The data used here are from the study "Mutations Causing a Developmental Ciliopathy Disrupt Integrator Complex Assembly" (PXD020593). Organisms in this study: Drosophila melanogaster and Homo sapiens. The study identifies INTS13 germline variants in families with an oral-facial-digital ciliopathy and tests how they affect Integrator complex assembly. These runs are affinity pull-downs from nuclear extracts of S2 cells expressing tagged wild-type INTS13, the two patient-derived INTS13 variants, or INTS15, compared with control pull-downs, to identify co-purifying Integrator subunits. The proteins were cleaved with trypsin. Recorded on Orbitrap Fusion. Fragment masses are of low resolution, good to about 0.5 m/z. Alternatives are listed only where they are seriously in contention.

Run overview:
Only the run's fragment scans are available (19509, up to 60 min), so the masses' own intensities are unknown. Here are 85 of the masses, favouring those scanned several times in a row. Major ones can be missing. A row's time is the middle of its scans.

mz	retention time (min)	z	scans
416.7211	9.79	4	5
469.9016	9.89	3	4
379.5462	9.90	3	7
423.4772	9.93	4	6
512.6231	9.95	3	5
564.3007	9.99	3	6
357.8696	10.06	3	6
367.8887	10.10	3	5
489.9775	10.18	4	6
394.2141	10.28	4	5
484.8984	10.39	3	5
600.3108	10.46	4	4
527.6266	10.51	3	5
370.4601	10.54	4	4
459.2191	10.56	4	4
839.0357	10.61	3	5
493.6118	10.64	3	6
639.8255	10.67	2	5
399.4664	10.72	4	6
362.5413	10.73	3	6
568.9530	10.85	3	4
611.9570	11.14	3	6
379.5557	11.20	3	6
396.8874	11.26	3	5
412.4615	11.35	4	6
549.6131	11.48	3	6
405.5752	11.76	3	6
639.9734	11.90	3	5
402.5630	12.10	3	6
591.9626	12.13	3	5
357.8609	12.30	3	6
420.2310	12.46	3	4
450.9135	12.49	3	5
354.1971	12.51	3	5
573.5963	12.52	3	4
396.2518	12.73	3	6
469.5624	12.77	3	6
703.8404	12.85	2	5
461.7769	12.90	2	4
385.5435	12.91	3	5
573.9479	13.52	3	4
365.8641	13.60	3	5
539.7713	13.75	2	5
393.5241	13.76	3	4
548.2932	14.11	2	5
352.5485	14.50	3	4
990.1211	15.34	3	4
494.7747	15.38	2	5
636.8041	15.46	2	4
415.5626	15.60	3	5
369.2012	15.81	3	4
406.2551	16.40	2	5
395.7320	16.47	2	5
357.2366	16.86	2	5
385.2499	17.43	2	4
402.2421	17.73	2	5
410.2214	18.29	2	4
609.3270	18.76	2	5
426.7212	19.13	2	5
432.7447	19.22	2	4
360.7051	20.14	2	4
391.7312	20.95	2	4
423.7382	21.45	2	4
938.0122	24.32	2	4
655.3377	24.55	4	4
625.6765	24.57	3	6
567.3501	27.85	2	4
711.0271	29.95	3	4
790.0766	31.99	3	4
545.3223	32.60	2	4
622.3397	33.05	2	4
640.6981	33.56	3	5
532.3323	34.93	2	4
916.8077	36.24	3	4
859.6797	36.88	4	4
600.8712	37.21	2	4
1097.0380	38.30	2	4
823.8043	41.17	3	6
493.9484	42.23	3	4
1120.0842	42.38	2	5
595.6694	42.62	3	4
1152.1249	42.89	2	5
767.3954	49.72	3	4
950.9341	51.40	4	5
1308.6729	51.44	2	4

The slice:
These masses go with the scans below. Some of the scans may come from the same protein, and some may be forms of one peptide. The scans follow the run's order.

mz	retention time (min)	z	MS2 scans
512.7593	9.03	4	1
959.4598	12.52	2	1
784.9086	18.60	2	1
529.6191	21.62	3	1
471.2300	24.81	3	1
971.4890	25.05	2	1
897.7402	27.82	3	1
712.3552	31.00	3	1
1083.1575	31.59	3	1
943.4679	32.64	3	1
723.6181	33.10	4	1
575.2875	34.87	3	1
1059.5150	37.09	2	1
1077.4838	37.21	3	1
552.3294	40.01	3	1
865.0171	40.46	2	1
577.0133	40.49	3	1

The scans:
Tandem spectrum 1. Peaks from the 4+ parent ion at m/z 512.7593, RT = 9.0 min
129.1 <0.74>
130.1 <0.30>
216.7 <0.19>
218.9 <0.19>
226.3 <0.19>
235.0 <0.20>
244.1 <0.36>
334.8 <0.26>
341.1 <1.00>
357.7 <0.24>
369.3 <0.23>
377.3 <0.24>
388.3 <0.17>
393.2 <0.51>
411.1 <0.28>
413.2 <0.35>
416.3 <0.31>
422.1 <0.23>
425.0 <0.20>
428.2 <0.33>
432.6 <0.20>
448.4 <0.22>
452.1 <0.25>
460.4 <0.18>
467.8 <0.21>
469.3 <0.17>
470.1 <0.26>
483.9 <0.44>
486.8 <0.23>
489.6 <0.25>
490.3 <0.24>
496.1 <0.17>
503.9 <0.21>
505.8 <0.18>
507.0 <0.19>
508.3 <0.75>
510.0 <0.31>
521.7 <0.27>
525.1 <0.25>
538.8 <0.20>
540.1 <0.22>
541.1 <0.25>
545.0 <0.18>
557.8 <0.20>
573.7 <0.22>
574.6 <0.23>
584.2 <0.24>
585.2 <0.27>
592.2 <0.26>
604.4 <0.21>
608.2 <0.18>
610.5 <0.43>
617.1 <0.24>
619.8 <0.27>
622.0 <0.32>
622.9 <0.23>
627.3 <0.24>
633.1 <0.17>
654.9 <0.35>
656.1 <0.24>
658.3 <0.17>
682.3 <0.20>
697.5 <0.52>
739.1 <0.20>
Putative IDs: {"RVHQEAKEESAQADQPPK": "99%"}
Source protein: Exosome complex component 10 homolog (Rrp6, Q9VFF3, Drosophila melanogaster)
Peak assignments:
| m/z | ion |
|---|---|
| 341.1 | y3 |
| 508.3 | precursor-H2O⁴⁺ |
| 697.5 | b12²⁺ |
| 393.2 | b3 |
| 244.1 | y2 |
| 510.0 | y14³⁺ |
| 584.2 | y5 |
| 469.3 | y4 |

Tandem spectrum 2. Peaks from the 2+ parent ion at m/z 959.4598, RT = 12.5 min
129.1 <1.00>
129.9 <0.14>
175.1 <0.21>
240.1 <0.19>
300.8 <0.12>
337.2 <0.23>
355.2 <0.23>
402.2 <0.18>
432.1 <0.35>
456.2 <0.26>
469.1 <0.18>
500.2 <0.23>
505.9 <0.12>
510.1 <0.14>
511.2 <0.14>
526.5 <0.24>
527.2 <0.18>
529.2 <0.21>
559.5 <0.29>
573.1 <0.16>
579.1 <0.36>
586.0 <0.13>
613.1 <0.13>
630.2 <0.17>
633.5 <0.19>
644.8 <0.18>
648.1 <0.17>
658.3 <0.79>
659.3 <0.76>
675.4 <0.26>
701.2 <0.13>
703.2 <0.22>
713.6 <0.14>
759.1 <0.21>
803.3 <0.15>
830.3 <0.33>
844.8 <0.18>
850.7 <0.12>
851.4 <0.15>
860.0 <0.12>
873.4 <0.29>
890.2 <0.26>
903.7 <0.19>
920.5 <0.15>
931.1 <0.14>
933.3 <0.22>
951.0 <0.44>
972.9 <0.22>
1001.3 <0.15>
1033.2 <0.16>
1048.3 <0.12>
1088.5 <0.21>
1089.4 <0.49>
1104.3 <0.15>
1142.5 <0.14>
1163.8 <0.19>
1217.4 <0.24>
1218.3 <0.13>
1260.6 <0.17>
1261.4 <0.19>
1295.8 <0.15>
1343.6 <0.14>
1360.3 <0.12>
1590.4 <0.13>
Putative IDs: {"SLKDDAAESQSQPETGVR": "99%"}
Source protein: FI03862p (CG4806-RA, B5RJM2, Drosophila melanogaster)
Peak assignments:
| m/z | ion |
|---|---|
| 658.3 | y6 |
| 432.1 | y4 |
| 830.3 | b8 |
| 873.4 | y8 |
| 175.1 | y1 |
| 1088.5 | y10 |
| 644.8 | y12²⁺ |
| 1260.6 | b12 |
| 630.2 | b6 |
| 701.2 | b7 |

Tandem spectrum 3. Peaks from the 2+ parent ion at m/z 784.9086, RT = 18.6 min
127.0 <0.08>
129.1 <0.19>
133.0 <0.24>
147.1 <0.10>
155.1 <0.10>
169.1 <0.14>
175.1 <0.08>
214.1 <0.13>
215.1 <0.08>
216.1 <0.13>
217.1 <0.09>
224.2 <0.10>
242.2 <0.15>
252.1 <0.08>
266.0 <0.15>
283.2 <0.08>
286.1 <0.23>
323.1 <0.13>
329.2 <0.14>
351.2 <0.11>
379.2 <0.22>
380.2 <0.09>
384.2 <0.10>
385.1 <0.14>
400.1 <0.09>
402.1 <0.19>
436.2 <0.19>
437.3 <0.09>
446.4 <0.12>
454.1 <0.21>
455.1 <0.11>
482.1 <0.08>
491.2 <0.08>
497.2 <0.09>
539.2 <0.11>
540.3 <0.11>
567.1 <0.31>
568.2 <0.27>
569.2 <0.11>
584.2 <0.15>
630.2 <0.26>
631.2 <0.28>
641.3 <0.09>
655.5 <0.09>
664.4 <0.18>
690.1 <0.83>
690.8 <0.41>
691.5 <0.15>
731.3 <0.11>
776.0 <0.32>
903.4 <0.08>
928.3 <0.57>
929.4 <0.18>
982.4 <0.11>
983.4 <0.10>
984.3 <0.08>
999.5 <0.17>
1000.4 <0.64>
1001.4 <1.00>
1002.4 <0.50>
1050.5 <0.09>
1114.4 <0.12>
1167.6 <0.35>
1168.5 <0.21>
Putative IDs: {"QLC[Carbamidomethyl]PAAPTVEQNIK": "90%"}
Source protein: Exosome complex component 10 homolog (Rrp6, Q9VFF3, Drosophila melanogaster)
Peak assignments:
| m/z | ion |
|---|---|
| 928.3 | y8 |
| 1167.6 | y11 |
| 776.0 | precursor-H2O²⁺ |
| 631.2 | y5 |
| 1168.5 | y11 isotope |
| 402.1 | b3 |
| 129.1 | y1-H2O |
| 664.4 | y12²⁺ |
| 929.4 | y8 isotope |
| 999.5 | y9 |
| 242.2 | b2 or y2-H2O |
| 584.2 | y11²⁺ |
| 385.1 | b3-NH3 |
| 214.1 | a2 |
| 982.4 | y9-NH3 |
| 384.2 | b3-H2O |
| 147.1 | y1 |
| 1050.5 | b10-NH3 |
| 641.3 | b6 |
| 482.1 | b4-NH3 |

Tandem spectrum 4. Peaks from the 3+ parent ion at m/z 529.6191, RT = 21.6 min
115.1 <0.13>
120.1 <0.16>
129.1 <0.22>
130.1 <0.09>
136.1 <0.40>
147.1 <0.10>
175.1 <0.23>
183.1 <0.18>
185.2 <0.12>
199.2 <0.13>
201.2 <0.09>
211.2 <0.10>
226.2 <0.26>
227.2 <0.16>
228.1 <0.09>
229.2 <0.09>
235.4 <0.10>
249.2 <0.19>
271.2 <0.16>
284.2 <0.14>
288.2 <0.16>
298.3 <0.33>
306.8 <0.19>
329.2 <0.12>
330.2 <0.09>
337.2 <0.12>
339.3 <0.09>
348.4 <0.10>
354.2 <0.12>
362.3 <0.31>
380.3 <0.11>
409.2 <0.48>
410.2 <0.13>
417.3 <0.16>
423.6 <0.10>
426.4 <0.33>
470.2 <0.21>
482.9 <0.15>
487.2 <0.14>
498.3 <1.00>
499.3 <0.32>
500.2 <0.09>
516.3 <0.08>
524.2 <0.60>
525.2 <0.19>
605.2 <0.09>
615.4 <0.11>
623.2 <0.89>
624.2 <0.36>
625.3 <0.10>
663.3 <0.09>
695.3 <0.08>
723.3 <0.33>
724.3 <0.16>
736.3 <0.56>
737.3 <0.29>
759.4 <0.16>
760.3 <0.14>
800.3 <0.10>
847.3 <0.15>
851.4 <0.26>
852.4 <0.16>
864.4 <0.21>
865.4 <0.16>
Putative IDs: {"MRPLPQQLVDYAR": "99%"}
Source protein: Exosome complex component 10 homolog (Rrp6, Q9VFF3, Drosophila melanogaster)
Peak assignments:
| m/z | ion |
|---|---|
| 498.3 | b4 |
| 623.2 | y5 |
| 524.2 | y4 |
| 736.3 | y6 |
| 409.2 | y3 |
| 136.1 | imm Y |
| 624.2 | y5 isotope |
| 723.3 | b6 |
| 426.4 | b7²⁺ |
| 298.3 | b5²⁺ |
| 499.3 | b4 isotope |
| 362.3 | b6²⁺ |
| 737.3 | y6 isotope |
| 851.4 | b7 |
| 175.1 | y1 |
| 470.2 | a4 |
| 864.4 | y7 |
| 525.2 | y4 isotope |
| 724.3 | b6 isotope |
| 417.3 | b7-H2O²⁺ |
| 852.4 | b7 isotope |
| 482.9 | b8²⁺ |
| 410.2 | y3 isotope |
| 605.2 | y5-H2O |

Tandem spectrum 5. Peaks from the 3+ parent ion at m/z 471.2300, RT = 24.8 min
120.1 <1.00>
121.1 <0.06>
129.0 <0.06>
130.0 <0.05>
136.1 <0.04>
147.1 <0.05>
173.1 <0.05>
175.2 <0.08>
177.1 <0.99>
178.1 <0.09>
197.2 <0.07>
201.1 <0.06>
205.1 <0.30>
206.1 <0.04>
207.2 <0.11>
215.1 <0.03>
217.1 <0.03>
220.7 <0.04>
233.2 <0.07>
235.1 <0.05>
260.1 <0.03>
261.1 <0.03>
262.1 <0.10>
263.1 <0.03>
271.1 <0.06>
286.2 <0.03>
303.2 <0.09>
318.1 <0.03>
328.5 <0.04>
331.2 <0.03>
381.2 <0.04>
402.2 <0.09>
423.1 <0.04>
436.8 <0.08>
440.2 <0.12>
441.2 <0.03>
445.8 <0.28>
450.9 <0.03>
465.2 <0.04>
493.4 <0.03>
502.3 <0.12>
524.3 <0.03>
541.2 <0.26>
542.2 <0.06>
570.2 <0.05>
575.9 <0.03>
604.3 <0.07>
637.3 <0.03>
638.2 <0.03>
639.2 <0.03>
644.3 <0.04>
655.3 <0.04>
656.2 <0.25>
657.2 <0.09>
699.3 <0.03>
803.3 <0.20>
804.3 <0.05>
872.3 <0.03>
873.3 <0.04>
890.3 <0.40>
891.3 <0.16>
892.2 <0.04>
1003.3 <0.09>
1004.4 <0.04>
Putative IDs: {"GFGFLSFDTHQR": "99%"}
Source protein: FI03862p (CG4806-RA, B5RJM2, Drosophila melanogaster)
Peak assignments:
| m/z | ion |
|---|---|
| 120.1 | imm F |
| 177.1 | a2 |
| 890.3 | y7 |
| 205.1 | b2 |
| 445.8 | y7²⁺ |
| 541.2 | y4 |
| 656.2 | y5 |
| 803.3 | y6 |
| 891.3 | y7 isotope |
| 502.3 | y8²⁺ |
| 440.2 | y3 |
| 262.1 | b3 |
| 402.2 | y6²⁺ |
| 303.2 | y2 |
| 1003.3 | y8 |
| 657.2 | y5 isotope |
| 175.2 | y1 |
| 604.3 | y10²⁺ |
| 271.1 | y4²⁺ |
| 542.2 | y4 isotope |
| 804.3 | y6 isotope |
| 1004.4 | y8 isotope |
| 423.1 | y3-NH3 |
| 872.3 | y7-H2O |
| 575.9 | y9²⁺ |
| 441.2 | y3 isotope |
| 524.3 | y4-NH3 |

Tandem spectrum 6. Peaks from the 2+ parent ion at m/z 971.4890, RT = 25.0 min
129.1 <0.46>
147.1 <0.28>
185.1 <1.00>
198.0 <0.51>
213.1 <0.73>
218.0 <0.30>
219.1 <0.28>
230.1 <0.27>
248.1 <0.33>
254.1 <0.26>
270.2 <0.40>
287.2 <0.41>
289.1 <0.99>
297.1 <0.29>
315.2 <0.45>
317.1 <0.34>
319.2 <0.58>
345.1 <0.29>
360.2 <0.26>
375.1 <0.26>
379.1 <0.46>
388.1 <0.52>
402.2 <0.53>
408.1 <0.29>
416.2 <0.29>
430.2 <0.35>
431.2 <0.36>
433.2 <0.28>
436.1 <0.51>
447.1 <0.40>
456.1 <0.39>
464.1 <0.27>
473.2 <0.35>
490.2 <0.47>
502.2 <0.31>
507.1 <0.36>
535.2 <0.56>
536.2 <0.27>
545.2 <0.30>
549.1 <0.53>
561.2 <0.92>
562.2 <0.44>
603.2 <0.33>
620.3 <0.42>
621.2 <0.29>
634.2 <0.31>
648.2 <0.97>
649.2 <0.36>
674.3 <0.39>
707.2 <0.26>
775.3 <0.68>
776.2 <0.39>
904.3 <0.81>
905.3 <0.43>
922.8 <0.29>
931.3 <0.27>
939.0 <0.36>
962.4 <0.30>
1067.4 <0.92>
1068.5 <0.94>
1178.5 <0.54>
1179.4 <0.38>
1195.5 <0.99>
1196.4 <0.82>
Putative IDs: {"LVGC[Carbamidomethyl]AFVQYETINQATK": "99%"}
Source protein: FI03862p (CG4806-RA, B5RJM2, Drosophila melanogaster)
Peak assignments:
| m/z | ion |
|---|---|
| 185.1 | a2 |
| 1195.5 | y10 |
| 648.2 | b6 |
| 561.2 | y5 |
| 1067.4 | y9 |
| 1196.4 | y10 isotope |
| 904.3 | y8 |
| 213.1 | b2 |
| 775.3 | y7 |
| 319.2 | y3 |
| 402.2 | a4 |
| 562.2 | y5 isotope |
| 905.3 | y8 isotope |
| 620.3 | a6 |
| 270.2 | b3 |
| 447.1 | y4 |
| 776.2 | y7 isotope |
| 674.3 | y6 |
| 649.2 | b6 isotope |
| 430.2 | b4 |
| 473.2 | a5 |
| 248.1 | y2 |
| 962.4 | precursor-H2O²⁺ |
| 147.1 | y1 |
| 230.1 | y2-H2O |

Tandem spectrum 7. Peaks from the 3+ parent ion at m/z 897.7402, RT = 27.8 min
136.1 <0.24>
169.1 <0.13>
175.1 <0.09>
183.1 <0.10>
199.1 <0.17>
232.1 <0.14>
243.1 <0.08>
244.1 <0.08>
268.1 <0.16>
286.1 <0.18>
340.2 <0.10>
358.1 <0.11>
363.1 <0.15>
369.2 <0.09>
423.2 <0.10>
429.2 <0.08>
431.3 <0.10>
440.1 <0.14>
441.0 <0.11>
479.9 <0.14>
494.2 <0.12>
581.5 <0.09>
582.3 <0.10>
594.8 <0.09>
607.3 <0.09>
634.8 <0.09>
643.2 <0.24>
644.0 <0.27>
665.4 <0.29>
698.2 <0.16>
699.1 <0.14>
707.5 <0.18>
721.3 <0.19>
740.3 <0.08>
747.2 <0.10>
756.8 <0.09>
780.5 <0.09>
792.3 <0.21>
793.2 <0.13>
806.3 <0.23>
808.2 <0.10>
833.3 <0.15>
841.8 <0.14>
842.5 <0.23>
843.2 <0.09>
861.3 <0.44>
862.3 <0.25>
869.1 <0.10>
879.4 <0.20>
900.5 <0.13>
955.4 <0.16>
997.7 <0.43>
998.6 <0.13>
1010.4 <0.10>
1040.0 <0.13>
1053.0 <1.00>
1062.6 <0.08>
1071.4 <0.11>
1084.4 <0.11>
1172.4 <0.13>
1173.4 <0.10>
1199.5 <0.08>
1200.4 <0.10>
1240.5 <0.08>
Putative IDs: {"RPDGTGNYPLEEYDEYANLMSTR": "99%"}
Source protein: Protein associated with topo II related - 1, isoform A (Patr-1, Q9VEN9, Drosophila melanogaster)
Peak assignments:
| m/z | ion |
|---|---|
| 861.3 | b8 |
| 997.7 | y16²⁺ |
| 665.4 | b12²⁺ |
| 862.3 | b8 isotope |
| 136.1 | imm Y |
| 792.3 | y7 |
| 721.3 | y6 |
| 698.2 | b7 |
| 955.4 | y8 |
| 363.1 | y3 |
| 833.3 | a8 |
| 479.9 | b9²⁺ |
| 793.2 | y7 isotope |
| 494.2 | y4 |
| 1071.4 | b10 |
| 1084.4 | y9 |
| 431.3 | b8²⁺ |
| 869.1 | b15²⁺ |
| 175.1 | y1 |
| 369.2 | b3 |
| 607.3 | y5 |
| 1199.5 | y10 |

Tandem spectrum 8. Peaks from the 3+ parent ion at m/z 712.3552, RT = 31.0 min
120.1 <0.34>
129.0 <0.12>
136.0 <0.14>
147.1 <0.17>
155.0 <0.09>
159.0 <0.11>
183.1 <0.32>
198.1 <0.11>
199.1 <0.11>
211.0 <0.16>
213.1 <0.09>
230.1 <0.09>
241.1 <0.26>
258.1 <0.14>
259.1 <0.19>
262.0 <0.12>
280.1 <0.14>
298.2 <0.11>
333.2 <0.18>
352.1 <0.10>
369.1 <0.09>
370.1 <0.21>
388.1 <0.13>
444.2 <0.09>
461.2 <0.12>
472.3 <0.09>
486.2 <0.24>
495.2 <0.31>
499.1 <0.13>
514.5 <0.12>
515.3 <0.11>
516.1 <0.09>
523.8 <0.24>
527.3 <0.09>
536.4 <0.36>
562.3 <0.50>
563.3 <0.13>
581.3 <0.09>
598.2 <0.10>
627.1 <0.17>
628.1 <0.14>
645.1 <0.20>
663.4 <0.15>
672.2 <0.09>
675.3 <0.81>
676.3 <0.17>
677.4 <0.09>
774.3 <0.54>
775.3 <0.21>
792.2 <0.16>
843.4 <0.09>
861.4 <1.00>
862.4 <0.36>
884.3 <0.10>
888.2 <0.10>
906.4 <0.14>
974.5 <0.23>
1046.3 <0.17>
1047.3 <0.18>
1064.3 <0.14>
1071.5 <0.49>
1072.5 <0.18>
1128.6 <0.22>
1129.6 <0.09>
Putative IDs: {"QEEEEFNTGPLSVLTQSVK": "99%"}
Source protein: Probable small nuclear ribonucleoprotein Sm D2 (SmD2, Q9VI10, Drosophila melanogaster)
Peak assignments:
| m/z | ion |
|---|---|
| 861.4 | y8 |
| 675.3 | y6 |
| 774.3 | y7 |
| 562.3 | y5 |
| 1071.5 | y10 |
| 536.4 | y10²⁺ |
| 862.4 | y8 isotope |
| 120.1 | imm F |
| 523.8 | b9-H2O²⁺ |
| 974.5 | y9 |
| 1128.6 | y11 |
| 370.1 | b3-NH3 |
| 775.3 | y7 isotope |
| 645.1 | b5 |
| 333.2 | y3 |
| 1072.5 | y10 isotope |
| 676.3 | y6 isotope |
| 147.1 | y1 |
| 627.1 | b5-H2O |
| 792.2 | b6 |
| 258.1 | b2 |
| 906.4 | b7 |
| 1064.3 | b9 |
| 499.1 | b4-NH3 |
| 563.3 | y5 isotope |
| 461.2 | y4 |
| 129.0 | y1-H2O |
| 888.2 | b7-H2O |
| 1129.6 | y11 isotope |
| 843.4 | y8-H2O |
| 230.1 | a2 |
| 581.3 | b10²⁺ |
| 444.2 | y4-NH3 |
| 672.2 | b12-H2O²⁺ or y13²⁺ |

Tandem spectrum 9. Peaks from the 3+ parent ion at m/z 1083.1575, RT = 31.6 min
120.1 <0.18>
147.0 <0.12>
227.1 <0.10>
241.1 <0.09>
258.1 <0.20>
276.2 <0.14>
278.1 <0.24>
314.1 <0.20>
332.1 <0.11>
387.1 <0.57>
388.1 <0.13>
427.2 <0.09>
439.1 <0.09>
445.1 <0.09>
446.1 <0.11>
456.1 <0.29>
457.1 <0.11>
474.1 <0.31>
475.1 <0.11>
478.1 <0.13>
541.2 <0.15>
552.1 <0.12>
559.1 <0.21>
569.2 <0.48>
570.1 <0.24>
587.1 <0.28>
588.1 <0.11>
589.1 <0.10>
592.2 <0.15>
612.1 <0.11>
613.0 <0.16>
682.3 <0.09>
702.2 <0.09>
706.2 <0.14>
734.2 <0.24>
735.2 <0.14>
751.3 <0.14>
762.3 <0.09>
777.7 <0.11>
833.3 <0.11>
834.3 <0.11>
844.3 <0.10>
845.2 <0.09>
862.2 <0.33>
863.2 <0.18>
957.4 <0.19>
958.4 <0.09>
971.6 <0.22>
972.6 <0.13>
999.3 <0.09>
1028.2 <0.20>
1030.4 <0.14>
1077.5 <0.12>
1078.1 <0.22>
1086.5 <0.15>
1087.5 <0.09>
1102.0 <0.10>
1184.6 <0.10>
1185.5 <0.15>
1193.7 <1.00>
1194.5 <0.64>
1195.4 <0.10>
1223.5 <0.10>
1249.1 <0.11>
Putative IDs: {"C[Carbamidomethyl]PESLFQPSFLGMEAC[Carbamidomethyl]GIHETTYNSIMK": "99%"}
Source protein: Actin-42A (Act42A, P02572, Drosophila melanogaster)
Peak assignments:
| m/z | ion |
|---|---|
| 1193.7 | y21²⁺ |
| 387.1 | b3 |
| 569.2 | b5-H2O |
| 862.2 | b7 |
| 474.1 | b4 |
| 456.1 | b4-H2O |
| 587.1 | b5 |
| 570.1 | b5-H2O isotope |
| 278.1 | y2 |
| 734.2 | b6 |
| 971.6 | y17²⁺ |
| 258.1 | b2 |
| 1028.2 | y18²⁺ |
| 957.4 | y8 |
| 120.1 | imm F |
| 863.2 | b7 isotope |
| 592.2 | y5 |
| 1086.5 | y9 |
| 735.2 | b6 isotope |
| 706.2 | a6 |
| 388.1 | b3 isotope |
| 478.1 | y4 |
| 147.0 | y1 |
| 457.1 | b4-H2O isotope |
| 446.1 | a4 |
| 588.1 | b5 isotope |
| 475.1 | b4 isotope |
| 1223.5 | y10 |
| 844.3 | b7-H2O |
| 1184.6 | y21-H2O²⁺ |
| 1087.5 | y9 isotope |
| 958.4 | y8 isotope |

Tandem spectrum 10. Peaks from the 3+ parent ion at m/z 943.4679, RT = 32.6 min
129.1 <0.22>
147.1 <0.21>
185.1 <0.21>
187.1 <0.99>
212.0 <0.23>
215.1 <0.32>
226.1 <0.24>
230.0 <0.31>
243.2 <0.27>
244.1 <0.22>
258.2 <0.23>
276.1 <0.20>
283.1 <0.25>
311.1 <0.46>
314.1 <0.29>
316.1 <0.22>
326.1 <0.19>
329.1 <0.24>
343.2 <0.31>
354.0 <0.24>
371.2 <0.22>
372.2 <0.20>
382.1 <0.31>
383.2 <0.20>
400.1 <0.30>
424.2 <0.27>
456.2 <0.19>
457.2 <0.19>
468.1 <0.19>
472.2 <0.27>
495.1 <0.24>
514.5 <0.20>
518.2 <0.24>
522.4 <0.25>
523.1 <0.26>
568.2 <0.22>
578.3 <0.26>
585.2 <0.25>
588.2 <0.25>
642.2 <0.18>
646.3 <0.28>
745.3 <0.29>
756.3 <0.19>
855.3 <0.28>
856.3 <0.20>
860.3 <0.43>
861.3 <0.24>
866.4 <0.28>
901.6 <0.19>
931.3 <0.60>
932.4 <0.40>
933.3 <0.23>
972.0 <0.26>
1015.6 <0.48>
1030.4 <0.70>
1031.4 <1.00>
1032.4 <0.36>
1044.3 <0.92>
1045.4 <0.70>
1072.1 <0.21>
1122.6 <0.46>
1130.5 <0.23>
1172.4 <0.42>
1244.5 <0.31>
Putative IDs: {"TIQNQTISAAIESDAIQPLMDHFER": "90%"}
Source protein: Protein associated with topo II related - 1, isoform A (Patr-1, Q9VEN9, Drosophila melanogaster)
Peak assignments:
| m/z | ion |
|---|---|
| 187.1 | a2 |
| 1044.3 | y8 |
| 1045.4 | y8 isotope |
| 1015.6 | y18²⁺ |
| 1122.6 | y20²⁺ |
| 1172.4 | y9 |
| 215.1 | b2 |
| 343.2 | b3 |
| 972.0 | y17²⁺ |
| 588.2 | y4 |
| 585.2 | b5 |
| 226.1 | y3²⁺ |
| 568.2 | b5-NH3 |
| 1072.1 | y19²⁺ |
| 326.1 | b3-NH3 |
| 457.2 | b4 |

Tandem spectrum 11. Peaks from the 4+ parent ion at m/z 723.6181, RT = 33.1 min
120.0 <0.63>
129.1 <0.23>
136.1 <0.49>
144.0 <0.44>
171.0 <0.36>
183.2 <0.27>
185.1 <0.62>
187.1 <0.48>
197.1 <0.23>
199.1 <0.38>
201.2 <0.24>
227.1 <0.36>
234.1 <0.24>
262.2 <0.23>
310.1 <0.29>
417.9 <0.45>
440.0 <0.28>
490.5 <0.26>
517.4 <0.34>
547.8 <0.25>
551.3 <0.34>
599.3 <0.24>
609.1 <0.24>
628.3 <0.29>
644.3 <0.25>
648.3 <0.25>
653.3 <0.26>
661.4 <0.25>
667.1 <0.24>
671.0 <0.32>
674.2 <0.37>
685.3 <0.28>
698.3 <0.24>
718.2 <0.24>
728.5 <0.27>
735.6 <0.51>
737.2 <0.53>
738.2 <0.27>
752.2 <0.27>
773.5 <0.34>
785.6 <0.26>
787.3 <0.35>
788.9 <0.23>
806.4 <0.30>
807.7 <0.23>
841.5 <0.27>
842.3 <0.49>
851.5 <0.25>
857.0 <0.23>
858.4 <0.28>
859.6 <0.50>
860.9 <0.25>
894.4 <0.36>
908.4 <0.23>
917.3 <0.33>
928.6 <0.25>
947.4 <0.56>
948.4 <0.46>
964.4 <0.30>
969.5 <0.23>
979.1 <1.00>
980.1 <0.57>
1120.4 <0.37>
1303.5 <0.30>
Putative IDs: {"ADVHQGEPLLNFTTIYLHGWATGTHI": "99%"}
Source protein: RH48588p (AIMP3, Q8MTU4, Drosophila melanogaster)
Peak assignments:
| m/z | ion |
|---|---|
| 979.1 | y9 |
| 120.0 | imm F |
| 980.1 | y9 isotope |
| 947.4 | b9 |
| 737.2 | b7 |
| 735.6 | y13²⁺ |
| 859.6 | y15²⁺ |
| 842.3 | y8 |
| 136.1 | imm Y |
| 187.1 | b2 |
| 417.9 | b8²⁺ |
| 551.3 | b5 |
| 806.4 | a8 |
| 628.3 | y11²⁺ |
| 841.5 | b23³⁺ |
| 738.2 | b7 isotope |
| 785.6 | y14²⁺ or y7 |
| 661.4 | b12²⁺ |
| 599.3 | y6 |
| 788.9 | b21³⁺ |

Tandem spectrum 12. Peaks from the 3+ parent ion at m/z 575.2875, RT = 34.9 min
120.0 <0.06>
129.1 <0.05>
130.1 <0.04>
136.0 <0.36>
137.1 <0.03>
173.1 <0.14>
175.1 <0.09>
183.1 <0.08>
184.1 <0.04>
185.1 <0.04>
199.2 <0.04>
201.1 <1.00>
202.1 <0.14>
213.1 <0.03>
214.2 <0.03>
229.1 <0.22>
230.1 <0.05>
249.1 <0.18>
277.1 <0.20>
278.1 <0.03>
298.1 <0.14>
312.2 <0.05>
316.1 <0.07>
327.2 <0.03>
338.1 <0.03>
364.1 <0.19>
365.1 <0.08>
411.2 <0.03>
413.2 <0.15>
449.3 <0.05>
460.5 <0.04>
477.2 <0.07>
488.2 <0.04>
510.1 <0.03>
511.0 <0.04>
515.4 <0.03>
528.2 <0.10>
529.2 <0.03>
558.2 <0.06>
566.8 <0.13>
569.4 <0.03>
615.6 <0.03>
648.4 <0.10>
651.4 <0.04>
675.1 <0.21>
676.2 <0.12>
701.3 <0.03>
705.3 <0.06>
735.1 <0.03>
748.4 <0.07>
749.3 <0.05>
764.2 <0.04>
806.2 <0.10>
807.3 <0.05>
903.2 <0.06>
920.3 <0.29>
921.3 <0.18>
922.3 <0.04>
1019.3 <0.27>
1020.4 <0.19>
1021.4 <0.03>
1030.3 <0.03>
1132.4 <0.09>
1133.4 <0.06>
Putative IDs: {"DLSLYIVNMFDTHR": "99%"}
Source protein: Exosome complex component 10 homolog (Rrp6, Q9VFF3, Drosophila melanogaster)
Peak assignments:
| m/z | ion |
|---|---|
| 201.1 | a2 |
| 136.0 | imm Y |
| 920.3 | y7 |
| 1019.3 | y8 |
| 229.1 | b2 |
| 675.1 | y5 |
| 1020.4 | y8 isotope |
| 921.3 | y7 isotope |
| 413.2 | y3 |
| 298.1 | b3-H2O |
| 566.8 | y9²⁺ |
| 676.2 | y5 isotope |
| 528.2 | y4 |
| 648.4 | y10²⁺ |
| 806.2 | y6 |
| 1132.4 | y9 |
| 175.1 | y1 |
| 316.1 | b3 |
| 748.4 | y12²⁺ |
| 120.0 | imm F |
| 705.3 | b6 |
| 1133.4 | y9 isotope |
| 807.3 | y6 isotope |
| 312.2 | y2 |
| 338.1 | y5²⁺ |
| 529.2 | y4 isotope |

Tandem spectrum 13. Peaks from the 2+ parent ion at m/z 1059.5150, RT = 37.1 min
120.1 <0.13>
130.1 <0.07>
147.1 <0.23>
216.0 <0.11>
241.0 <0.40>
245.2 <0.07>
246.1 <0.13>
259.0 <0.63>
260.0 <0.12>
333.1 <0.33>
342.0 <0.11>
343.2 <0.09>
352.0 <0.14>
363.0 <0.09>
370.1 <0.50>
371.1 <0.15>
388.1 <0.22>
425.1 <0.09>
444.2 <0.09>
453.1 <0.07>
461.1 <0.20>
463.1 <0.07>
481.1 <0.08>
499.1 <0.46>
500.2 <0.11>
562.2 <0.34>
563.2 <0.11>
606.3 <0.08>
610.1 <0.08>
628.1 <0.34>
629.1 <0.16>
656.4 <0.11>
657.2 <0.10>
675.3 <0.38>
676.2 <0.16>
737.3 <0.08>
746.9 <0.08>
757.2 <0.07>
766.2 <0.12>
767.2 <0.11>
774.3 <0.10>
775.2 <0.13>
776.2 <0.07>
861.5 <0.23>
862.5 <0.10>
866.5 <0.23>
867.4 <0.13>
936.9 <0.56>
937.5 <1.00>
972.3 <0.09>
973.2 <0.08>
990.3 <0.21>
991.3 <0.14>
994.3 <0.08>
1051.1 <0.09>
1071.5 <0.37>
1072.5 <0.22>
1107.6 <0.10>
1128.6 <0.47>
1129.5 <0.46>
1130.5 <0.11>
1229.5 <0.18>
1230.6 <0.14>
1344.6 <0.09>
Compared with scan 8, the neutral mass is about 17.03 Da lighter. Recurring here: scan 8's y3, y4, y5, y6, y7, y8, y10 and y11. Shifted by that mass: that scan's b2 to 241.0, b5 to 628.1, b6 to 775.2.
Putative IDs: {"[Gln->pyro-Glu]-QEEEEFNTGPLSVLTQSVK": "99%"}
Source protein: Probable small nuclear ribonucleoprotein Sm D2 (SmD2, Q9VI10, Drosophila melanogaster)
Peak assignments:
| m/z | ion |
|---|---|
| 370.1 | b3 |
| 1128.6 | y11 |
| 499.1 | b4 |
| 241.0 | b2 |
| 675.3 | y6 |
| 1071.5 | y10 |
| 562.2 | y5 |
| 628.1 | b5 |
| 333.1 | y3 |
| 861.5 | y8 |
| 147.1 | y1 |
| 1072.5 | y10 isotope |
| 990.3 | b8 |
| 461.1 | y4 |
| 1229.5 | y12 |
| 676.2 | y6 isotope |
| 629.1 | b5 isotope |
| 371.1 | b3 isotope |
| 991.3 | b8 isotope |
| 352.0 | b3-H2O |
| 1230.6 | y12 isotope |
| 775.2 | b6 |
| 246.1 | y2 |
| 120.1 | imm F |
| 342.0 | a3 |
| 500.2 | b4 isotope |
| 563.2 | y5 isotope |
| 862.5 | y8 isotope |
| 774.3 | y7 |
| 444.2 | y4-NH3 |
| 972.3 | b8-H2O |
| 481.1 | b4-H2O |
| 610.1 | b5-H2O |
| 606.3 | y12-H2O²⁺ |
| 130.1 | y1-NH3 |
| 757.2 | b6-H2O |
| 776.2 | b6 isotope |

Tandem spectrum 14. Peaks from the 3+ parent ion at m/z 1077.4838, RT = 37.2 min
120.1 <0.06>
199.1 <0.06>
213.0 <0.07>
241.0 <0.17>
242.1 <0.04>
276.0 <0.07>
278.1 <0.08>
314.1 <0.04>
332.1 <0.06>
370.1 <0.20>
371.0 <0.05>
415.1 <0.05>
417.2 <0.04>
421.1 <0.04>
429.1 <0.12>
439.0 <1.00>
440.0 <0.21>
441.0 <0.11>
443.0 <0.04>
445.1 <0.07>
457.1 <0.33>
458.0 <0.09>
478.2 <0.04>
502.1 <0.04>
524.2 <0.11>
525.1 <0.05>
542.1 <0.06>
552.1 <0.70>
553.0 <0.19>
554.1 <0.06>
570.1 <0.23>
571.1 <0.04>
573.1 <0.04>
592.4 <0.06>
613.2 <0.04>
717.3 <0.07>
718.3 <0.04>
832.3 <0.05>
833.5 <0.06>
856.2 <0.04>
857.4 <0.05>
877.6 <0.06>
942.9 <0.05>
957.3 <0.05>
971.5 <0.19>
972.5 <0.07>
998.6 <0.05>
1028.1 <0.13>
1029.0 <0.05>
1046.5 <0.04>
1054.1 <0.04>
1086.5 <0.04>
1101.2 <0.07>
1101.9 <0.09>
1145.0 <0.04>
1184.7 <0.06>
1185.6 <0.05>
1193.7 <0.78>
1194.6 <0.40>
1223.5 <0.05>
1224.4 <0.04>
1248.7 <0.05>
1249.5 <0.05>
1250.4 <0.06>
Relative to scan 9, the neutral mass is about 17.02 Da lighter. Shared peaks include that scan's y4, y5, y8, y9, y10, y17²⁺, y18²⁺ and y21²⁺. Shifted by that mass: that scan's b2 to 241.0, b3 to 370.1, b4 to 457.1, b5 to 570.1, b6 to 717.3.
Putative IDs: {"C[Pyro-carbamidomethyl]PESLFQPSFLGMEAC[Carbamidomethyl]GIHETTYNSIMK": "75%", "other": "25%"}
Source protein: Actin-42A (Act42A, P02572, Drosophila melanogaster), if the peptide is right
Peak assignments:
| m/z | ion |
|---|---|
| 439.0 | b4-H2O |
| 1193.7 | y21²⁺ |
| 457.1 | b4 |
| 570.1 | b5 |
| 440.0 | b4-H2O isotope |
| 370.1 | b3 |
| 971.5 | y17²⁺ |
| 241.0 | b2 |
| 1028.1 | y18²⁺ |
| 429.1 | a4 |
| 1101.9 | y19²⁺ |
| 458.0 | b4 isotope |
| 278.1 | y2 |
| 717.3 | b6 |
| 213.0 | a2 |
| 120.1 | imm F |
| 592.4 | y5 |
| 877.6 | y15²⁺ |
| 1223.5 | y10 |
| 942.9 | y16²⁺ |
| 957.3 | y8 |
| 371.0 | b3 isotope |
| 1086.5 | y9 |
| 1224.4 | y10 isotope |
| 1145.0 | y20²⁺ |
| 571.1 | b5 isotope |
| 478.2 | y4 |
| 718.3 | b6 isotope |

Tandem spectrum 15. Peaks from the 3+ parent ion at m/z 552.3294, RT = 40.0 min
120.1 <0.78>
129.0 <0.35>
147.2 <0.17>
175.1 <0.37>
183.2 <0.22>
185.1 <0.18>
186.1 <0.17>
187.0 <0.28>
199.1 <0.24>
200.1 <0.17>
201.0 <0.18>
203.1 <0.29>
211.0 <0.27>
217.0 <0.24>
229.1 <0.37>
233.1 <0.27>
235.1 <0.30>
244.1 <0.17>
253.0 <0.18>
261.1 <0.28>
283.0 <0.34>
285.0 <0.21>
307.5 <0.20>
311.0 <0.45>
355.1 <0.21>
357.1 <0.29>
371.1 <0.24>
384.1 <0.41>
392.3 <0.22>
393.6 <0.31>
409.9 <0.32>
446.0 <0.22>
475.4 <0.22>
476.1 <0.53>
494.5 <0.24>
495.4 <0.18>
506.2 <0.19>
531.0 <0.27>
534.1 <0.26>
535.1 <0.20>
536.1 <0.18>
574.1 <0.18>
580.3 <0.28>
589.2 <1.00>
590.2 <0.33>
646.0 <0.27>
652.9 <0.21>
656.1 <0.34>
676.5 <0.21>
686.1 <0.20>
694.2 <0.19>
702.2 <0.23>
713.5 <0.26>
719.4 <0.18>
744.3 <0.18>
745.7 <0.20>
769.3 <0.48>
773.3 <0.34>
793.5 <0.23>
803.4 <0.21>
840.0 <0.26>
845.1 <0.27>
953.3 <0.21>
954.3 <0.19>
Putative IDs: {"DLKLDALLALITEAR": "99%"}
Source protein: Protein associated with topo II related - 1, isoform A (Patr-1, Q9VEN9, Drosophila melanogaster)
Peak assignments:
| m/z | ion |
|---|---|
| 589.2 | y5 |
| 476.1 | y4 |
| 769.3 | b7 |
| 175.1 | y1 |
| 229.1 | b2 |
| 773.3 | y7 |
| 656.1 | b6 |
| 590.2 | y5 isotope |
| 357.1 | b3 |
| 211.0 | b2-H2O |
| 534.1 | b10²⁺ |
| 702.2 | y6 |
| 953.3 | b9 |
| 201.0 | a2 |

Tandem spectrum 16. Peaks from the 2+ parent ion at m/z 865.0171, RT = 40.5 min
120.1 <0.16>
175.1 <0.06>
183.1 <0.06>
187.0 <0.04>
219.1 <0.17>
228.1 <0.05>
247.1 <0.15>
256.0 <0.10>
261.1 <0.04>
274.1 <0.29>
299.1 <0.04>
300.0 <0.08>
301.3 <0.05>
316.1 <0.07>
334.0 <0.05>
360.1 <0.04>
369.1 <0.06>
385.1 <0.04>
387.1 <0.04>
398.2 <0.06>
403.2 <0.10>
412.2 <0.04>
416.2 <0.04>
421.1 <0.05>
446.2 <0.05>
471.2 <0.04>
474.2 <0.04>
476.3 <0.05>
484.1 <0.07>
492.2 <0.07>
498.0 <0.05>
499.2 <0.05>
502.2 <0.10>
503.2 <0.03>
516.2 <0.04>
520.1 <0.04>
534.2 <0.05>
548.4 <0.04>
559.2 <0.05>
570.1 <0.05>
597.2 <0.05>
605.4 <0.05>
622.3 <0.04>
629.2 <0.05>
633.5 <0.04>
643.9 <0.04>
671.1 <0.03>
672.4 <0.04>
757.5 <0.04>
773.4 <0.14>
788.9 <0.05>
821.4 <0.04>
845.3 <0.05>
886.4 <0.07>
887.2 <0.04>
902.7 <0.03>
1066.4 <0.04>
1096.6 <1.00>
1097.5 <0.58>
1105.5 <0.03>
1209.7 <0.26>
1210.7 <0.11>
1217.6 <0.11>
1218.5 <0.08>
Putative IDs: {"FVSSVLPLITLIGDVR": "99%"}
Source protein: Ribonuclease P/MRP protein subunit POP5 (Pop5, Q9VVE0, Drosophila melanogaster)
Peak assignments:
| m/z | ion |
|---|---|
| 1096.6 | y10 |
| 1097.5 | y10 isotope |
| 274.1 | y2 |
| 1209.7 | y11 |
| 219.1 | a2 |
| 247.1 | b2 |
| 773.4 | y7 |
| 1210.7 | y11 isotope |
| 502.2 | b5-H2O |
| 403.2 | b4-H2O |
| 886.4 | y8 |
| 492.2 | a5 |
| 316.1 | b3-H2O |
| 175.1 | y1 |
| 421.1 | b4 |
| 334.0 | b3 |
| 559.2 | y5 |
| 446.2 | y4 |
| 887.2 | y8 isotope |
| 520.1 | b5 |
| 672.4 | y6 |

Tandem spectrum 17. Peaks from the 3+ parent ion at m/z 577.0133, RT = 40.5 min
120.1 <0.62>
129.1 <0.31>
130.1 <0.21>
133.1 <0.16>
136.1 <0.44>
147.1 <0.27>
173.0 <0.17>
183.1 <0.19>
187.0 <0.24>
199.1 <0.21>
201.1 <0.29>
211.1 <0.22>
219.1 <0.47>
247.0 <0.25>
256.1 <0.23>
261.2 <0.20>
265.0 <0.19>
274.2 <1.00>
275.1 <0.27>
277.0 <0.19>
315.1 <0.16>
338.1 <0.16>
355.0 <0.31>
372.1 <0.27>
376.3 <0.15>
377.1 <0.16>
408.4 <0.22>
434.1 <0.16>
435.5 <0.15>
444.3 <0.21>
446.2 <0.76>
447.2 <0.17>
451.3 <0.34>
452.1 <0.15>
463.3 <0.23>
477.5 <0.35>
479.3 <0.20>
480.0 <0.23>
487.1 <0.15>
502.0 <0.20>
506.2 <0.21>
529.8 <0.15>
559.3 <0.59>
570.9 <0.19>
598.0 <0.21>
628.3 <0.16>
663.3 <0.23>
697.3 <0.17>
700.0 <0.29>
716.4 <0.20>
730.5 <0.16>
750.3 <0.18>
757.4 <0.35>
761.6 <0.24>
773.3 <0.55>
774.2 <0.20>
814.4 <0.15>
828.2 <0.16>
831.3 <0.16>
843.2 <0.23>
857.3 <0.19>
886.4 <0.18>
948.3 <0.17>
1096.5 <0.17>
The same neutral mass as scan 16, in a different charge state and at about the same time. The peaks in common include that scan's b2, y2, y4, y5, y7, y8 and y10.
Putative IDs: {"FVSSVLPLITLIGDVR": "99%"}
Source protein: Ribonuclease P/MRP protein subunit POP5 (Pop5, Q9VVE0, Drosophila melanogaster)
Peak assignments:
| m/z | ion |
|---|---|
| 274.2 | y2 |
| 446.2 | y4 |
| 120.1 | imm F |
| 559.3 | y5 |
| 773.3 | y7 |
| 219.1 | a2 |
| 372.1 | y3-NH3 |
| 247.0 | b2 |
| 256.1 | y2-H2O |
| 774.2 | y7 isotope |
| 570.9 | precursor-H2O³⁺ |
| 886.4 | y8 |
| 447.2 | y4 isotope |
| 1096.5 | y10 |

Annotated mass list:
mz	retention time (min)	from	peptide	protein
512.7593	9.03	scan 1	RVHQEAKEESAQADQPPK	Rrp6
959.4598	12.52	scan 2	SLKDDAAESQSQPETGVR	FI03862p (B5RJM2)
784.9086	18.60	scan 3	QLC[Carbamidomethyl]PAAPTVEQNIK	Rrp6
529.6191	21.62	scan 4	MRPLPQQLVDYAR	Rrp6
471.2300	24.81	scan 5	GFGFLSFDTHQR	FI03862p (B5RJM2)
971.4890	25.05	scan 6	LVGC[Carbamidomethyl]AFVQYETINQATK	FI03862p (B5RJM2)
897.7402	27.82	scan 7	RPDGTGNYPLEEYDEYANLMSTR	Patr-1
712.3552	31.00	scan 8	QEEEEFNTGPLSVLTQSVK	SmD2
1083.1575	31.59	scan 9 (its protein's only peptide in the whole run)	C[Carbamidomethyl]PESLFQPSFLGMEAC[Carbamidomethyl]GIHETTYNSIMK	Act42A (rests on one peptide)
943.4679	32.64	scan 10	TIQNQTISAAIESDAIQPLMDHFER	Patr-1
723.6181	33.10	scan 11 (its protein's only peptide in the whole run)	ADVHQGEPLLNFTTIYLHGWATGTHI	AIMP3 (rests on one peptide)
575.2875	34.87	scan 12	DLSLYIVNMFDTHR	Rrp6
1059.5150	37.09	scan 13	[Gln->pyro-Glu]-QEEEEFNTGPLSVLTQSVK	SmD2
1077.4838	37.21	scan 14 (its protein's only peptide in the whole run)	C[Pyro-carbamidomethyl]PESLFQPSFLGMEAC[Carbamidomethyl]GIHETTYNSIMK (uncertain)	Act42A, if the peptide is right (rests on one peptide)
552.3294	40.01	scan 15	DLKLDALLALITEAR	Patr-1
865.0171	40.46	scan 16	FVSSVLPLITLIGDVR	Pop5
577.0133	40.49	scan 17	FVSSVLPLITLIGDVR	Pop5

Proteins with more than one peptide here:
- Scans 1, 3, 4 and 12: 4 peptides of Exosome complex component 10 homolog (Rrp6, Q9VFF3, Drosophila melanogaster). These scans cover residues 7-24, 361-374, 409-421 and 698-711 of its 900 residues.
- Scans 2, 5 and 6: 3 peptides of FI03862p (CG4806-RA, B5RJM2, Drosophila melanogaster). These scans cover residues 11-28, 90-106 and 431-442 of its 660 residues.
- Scans 7, 10 and 15: 3 peptides of Protein associated with topo II related - 1, isoform A (Patr-1, Q9VEN9, Drosophila melanogaster). These scans cover residues 487-509, 923-947 and 950-964 of its 968 residues.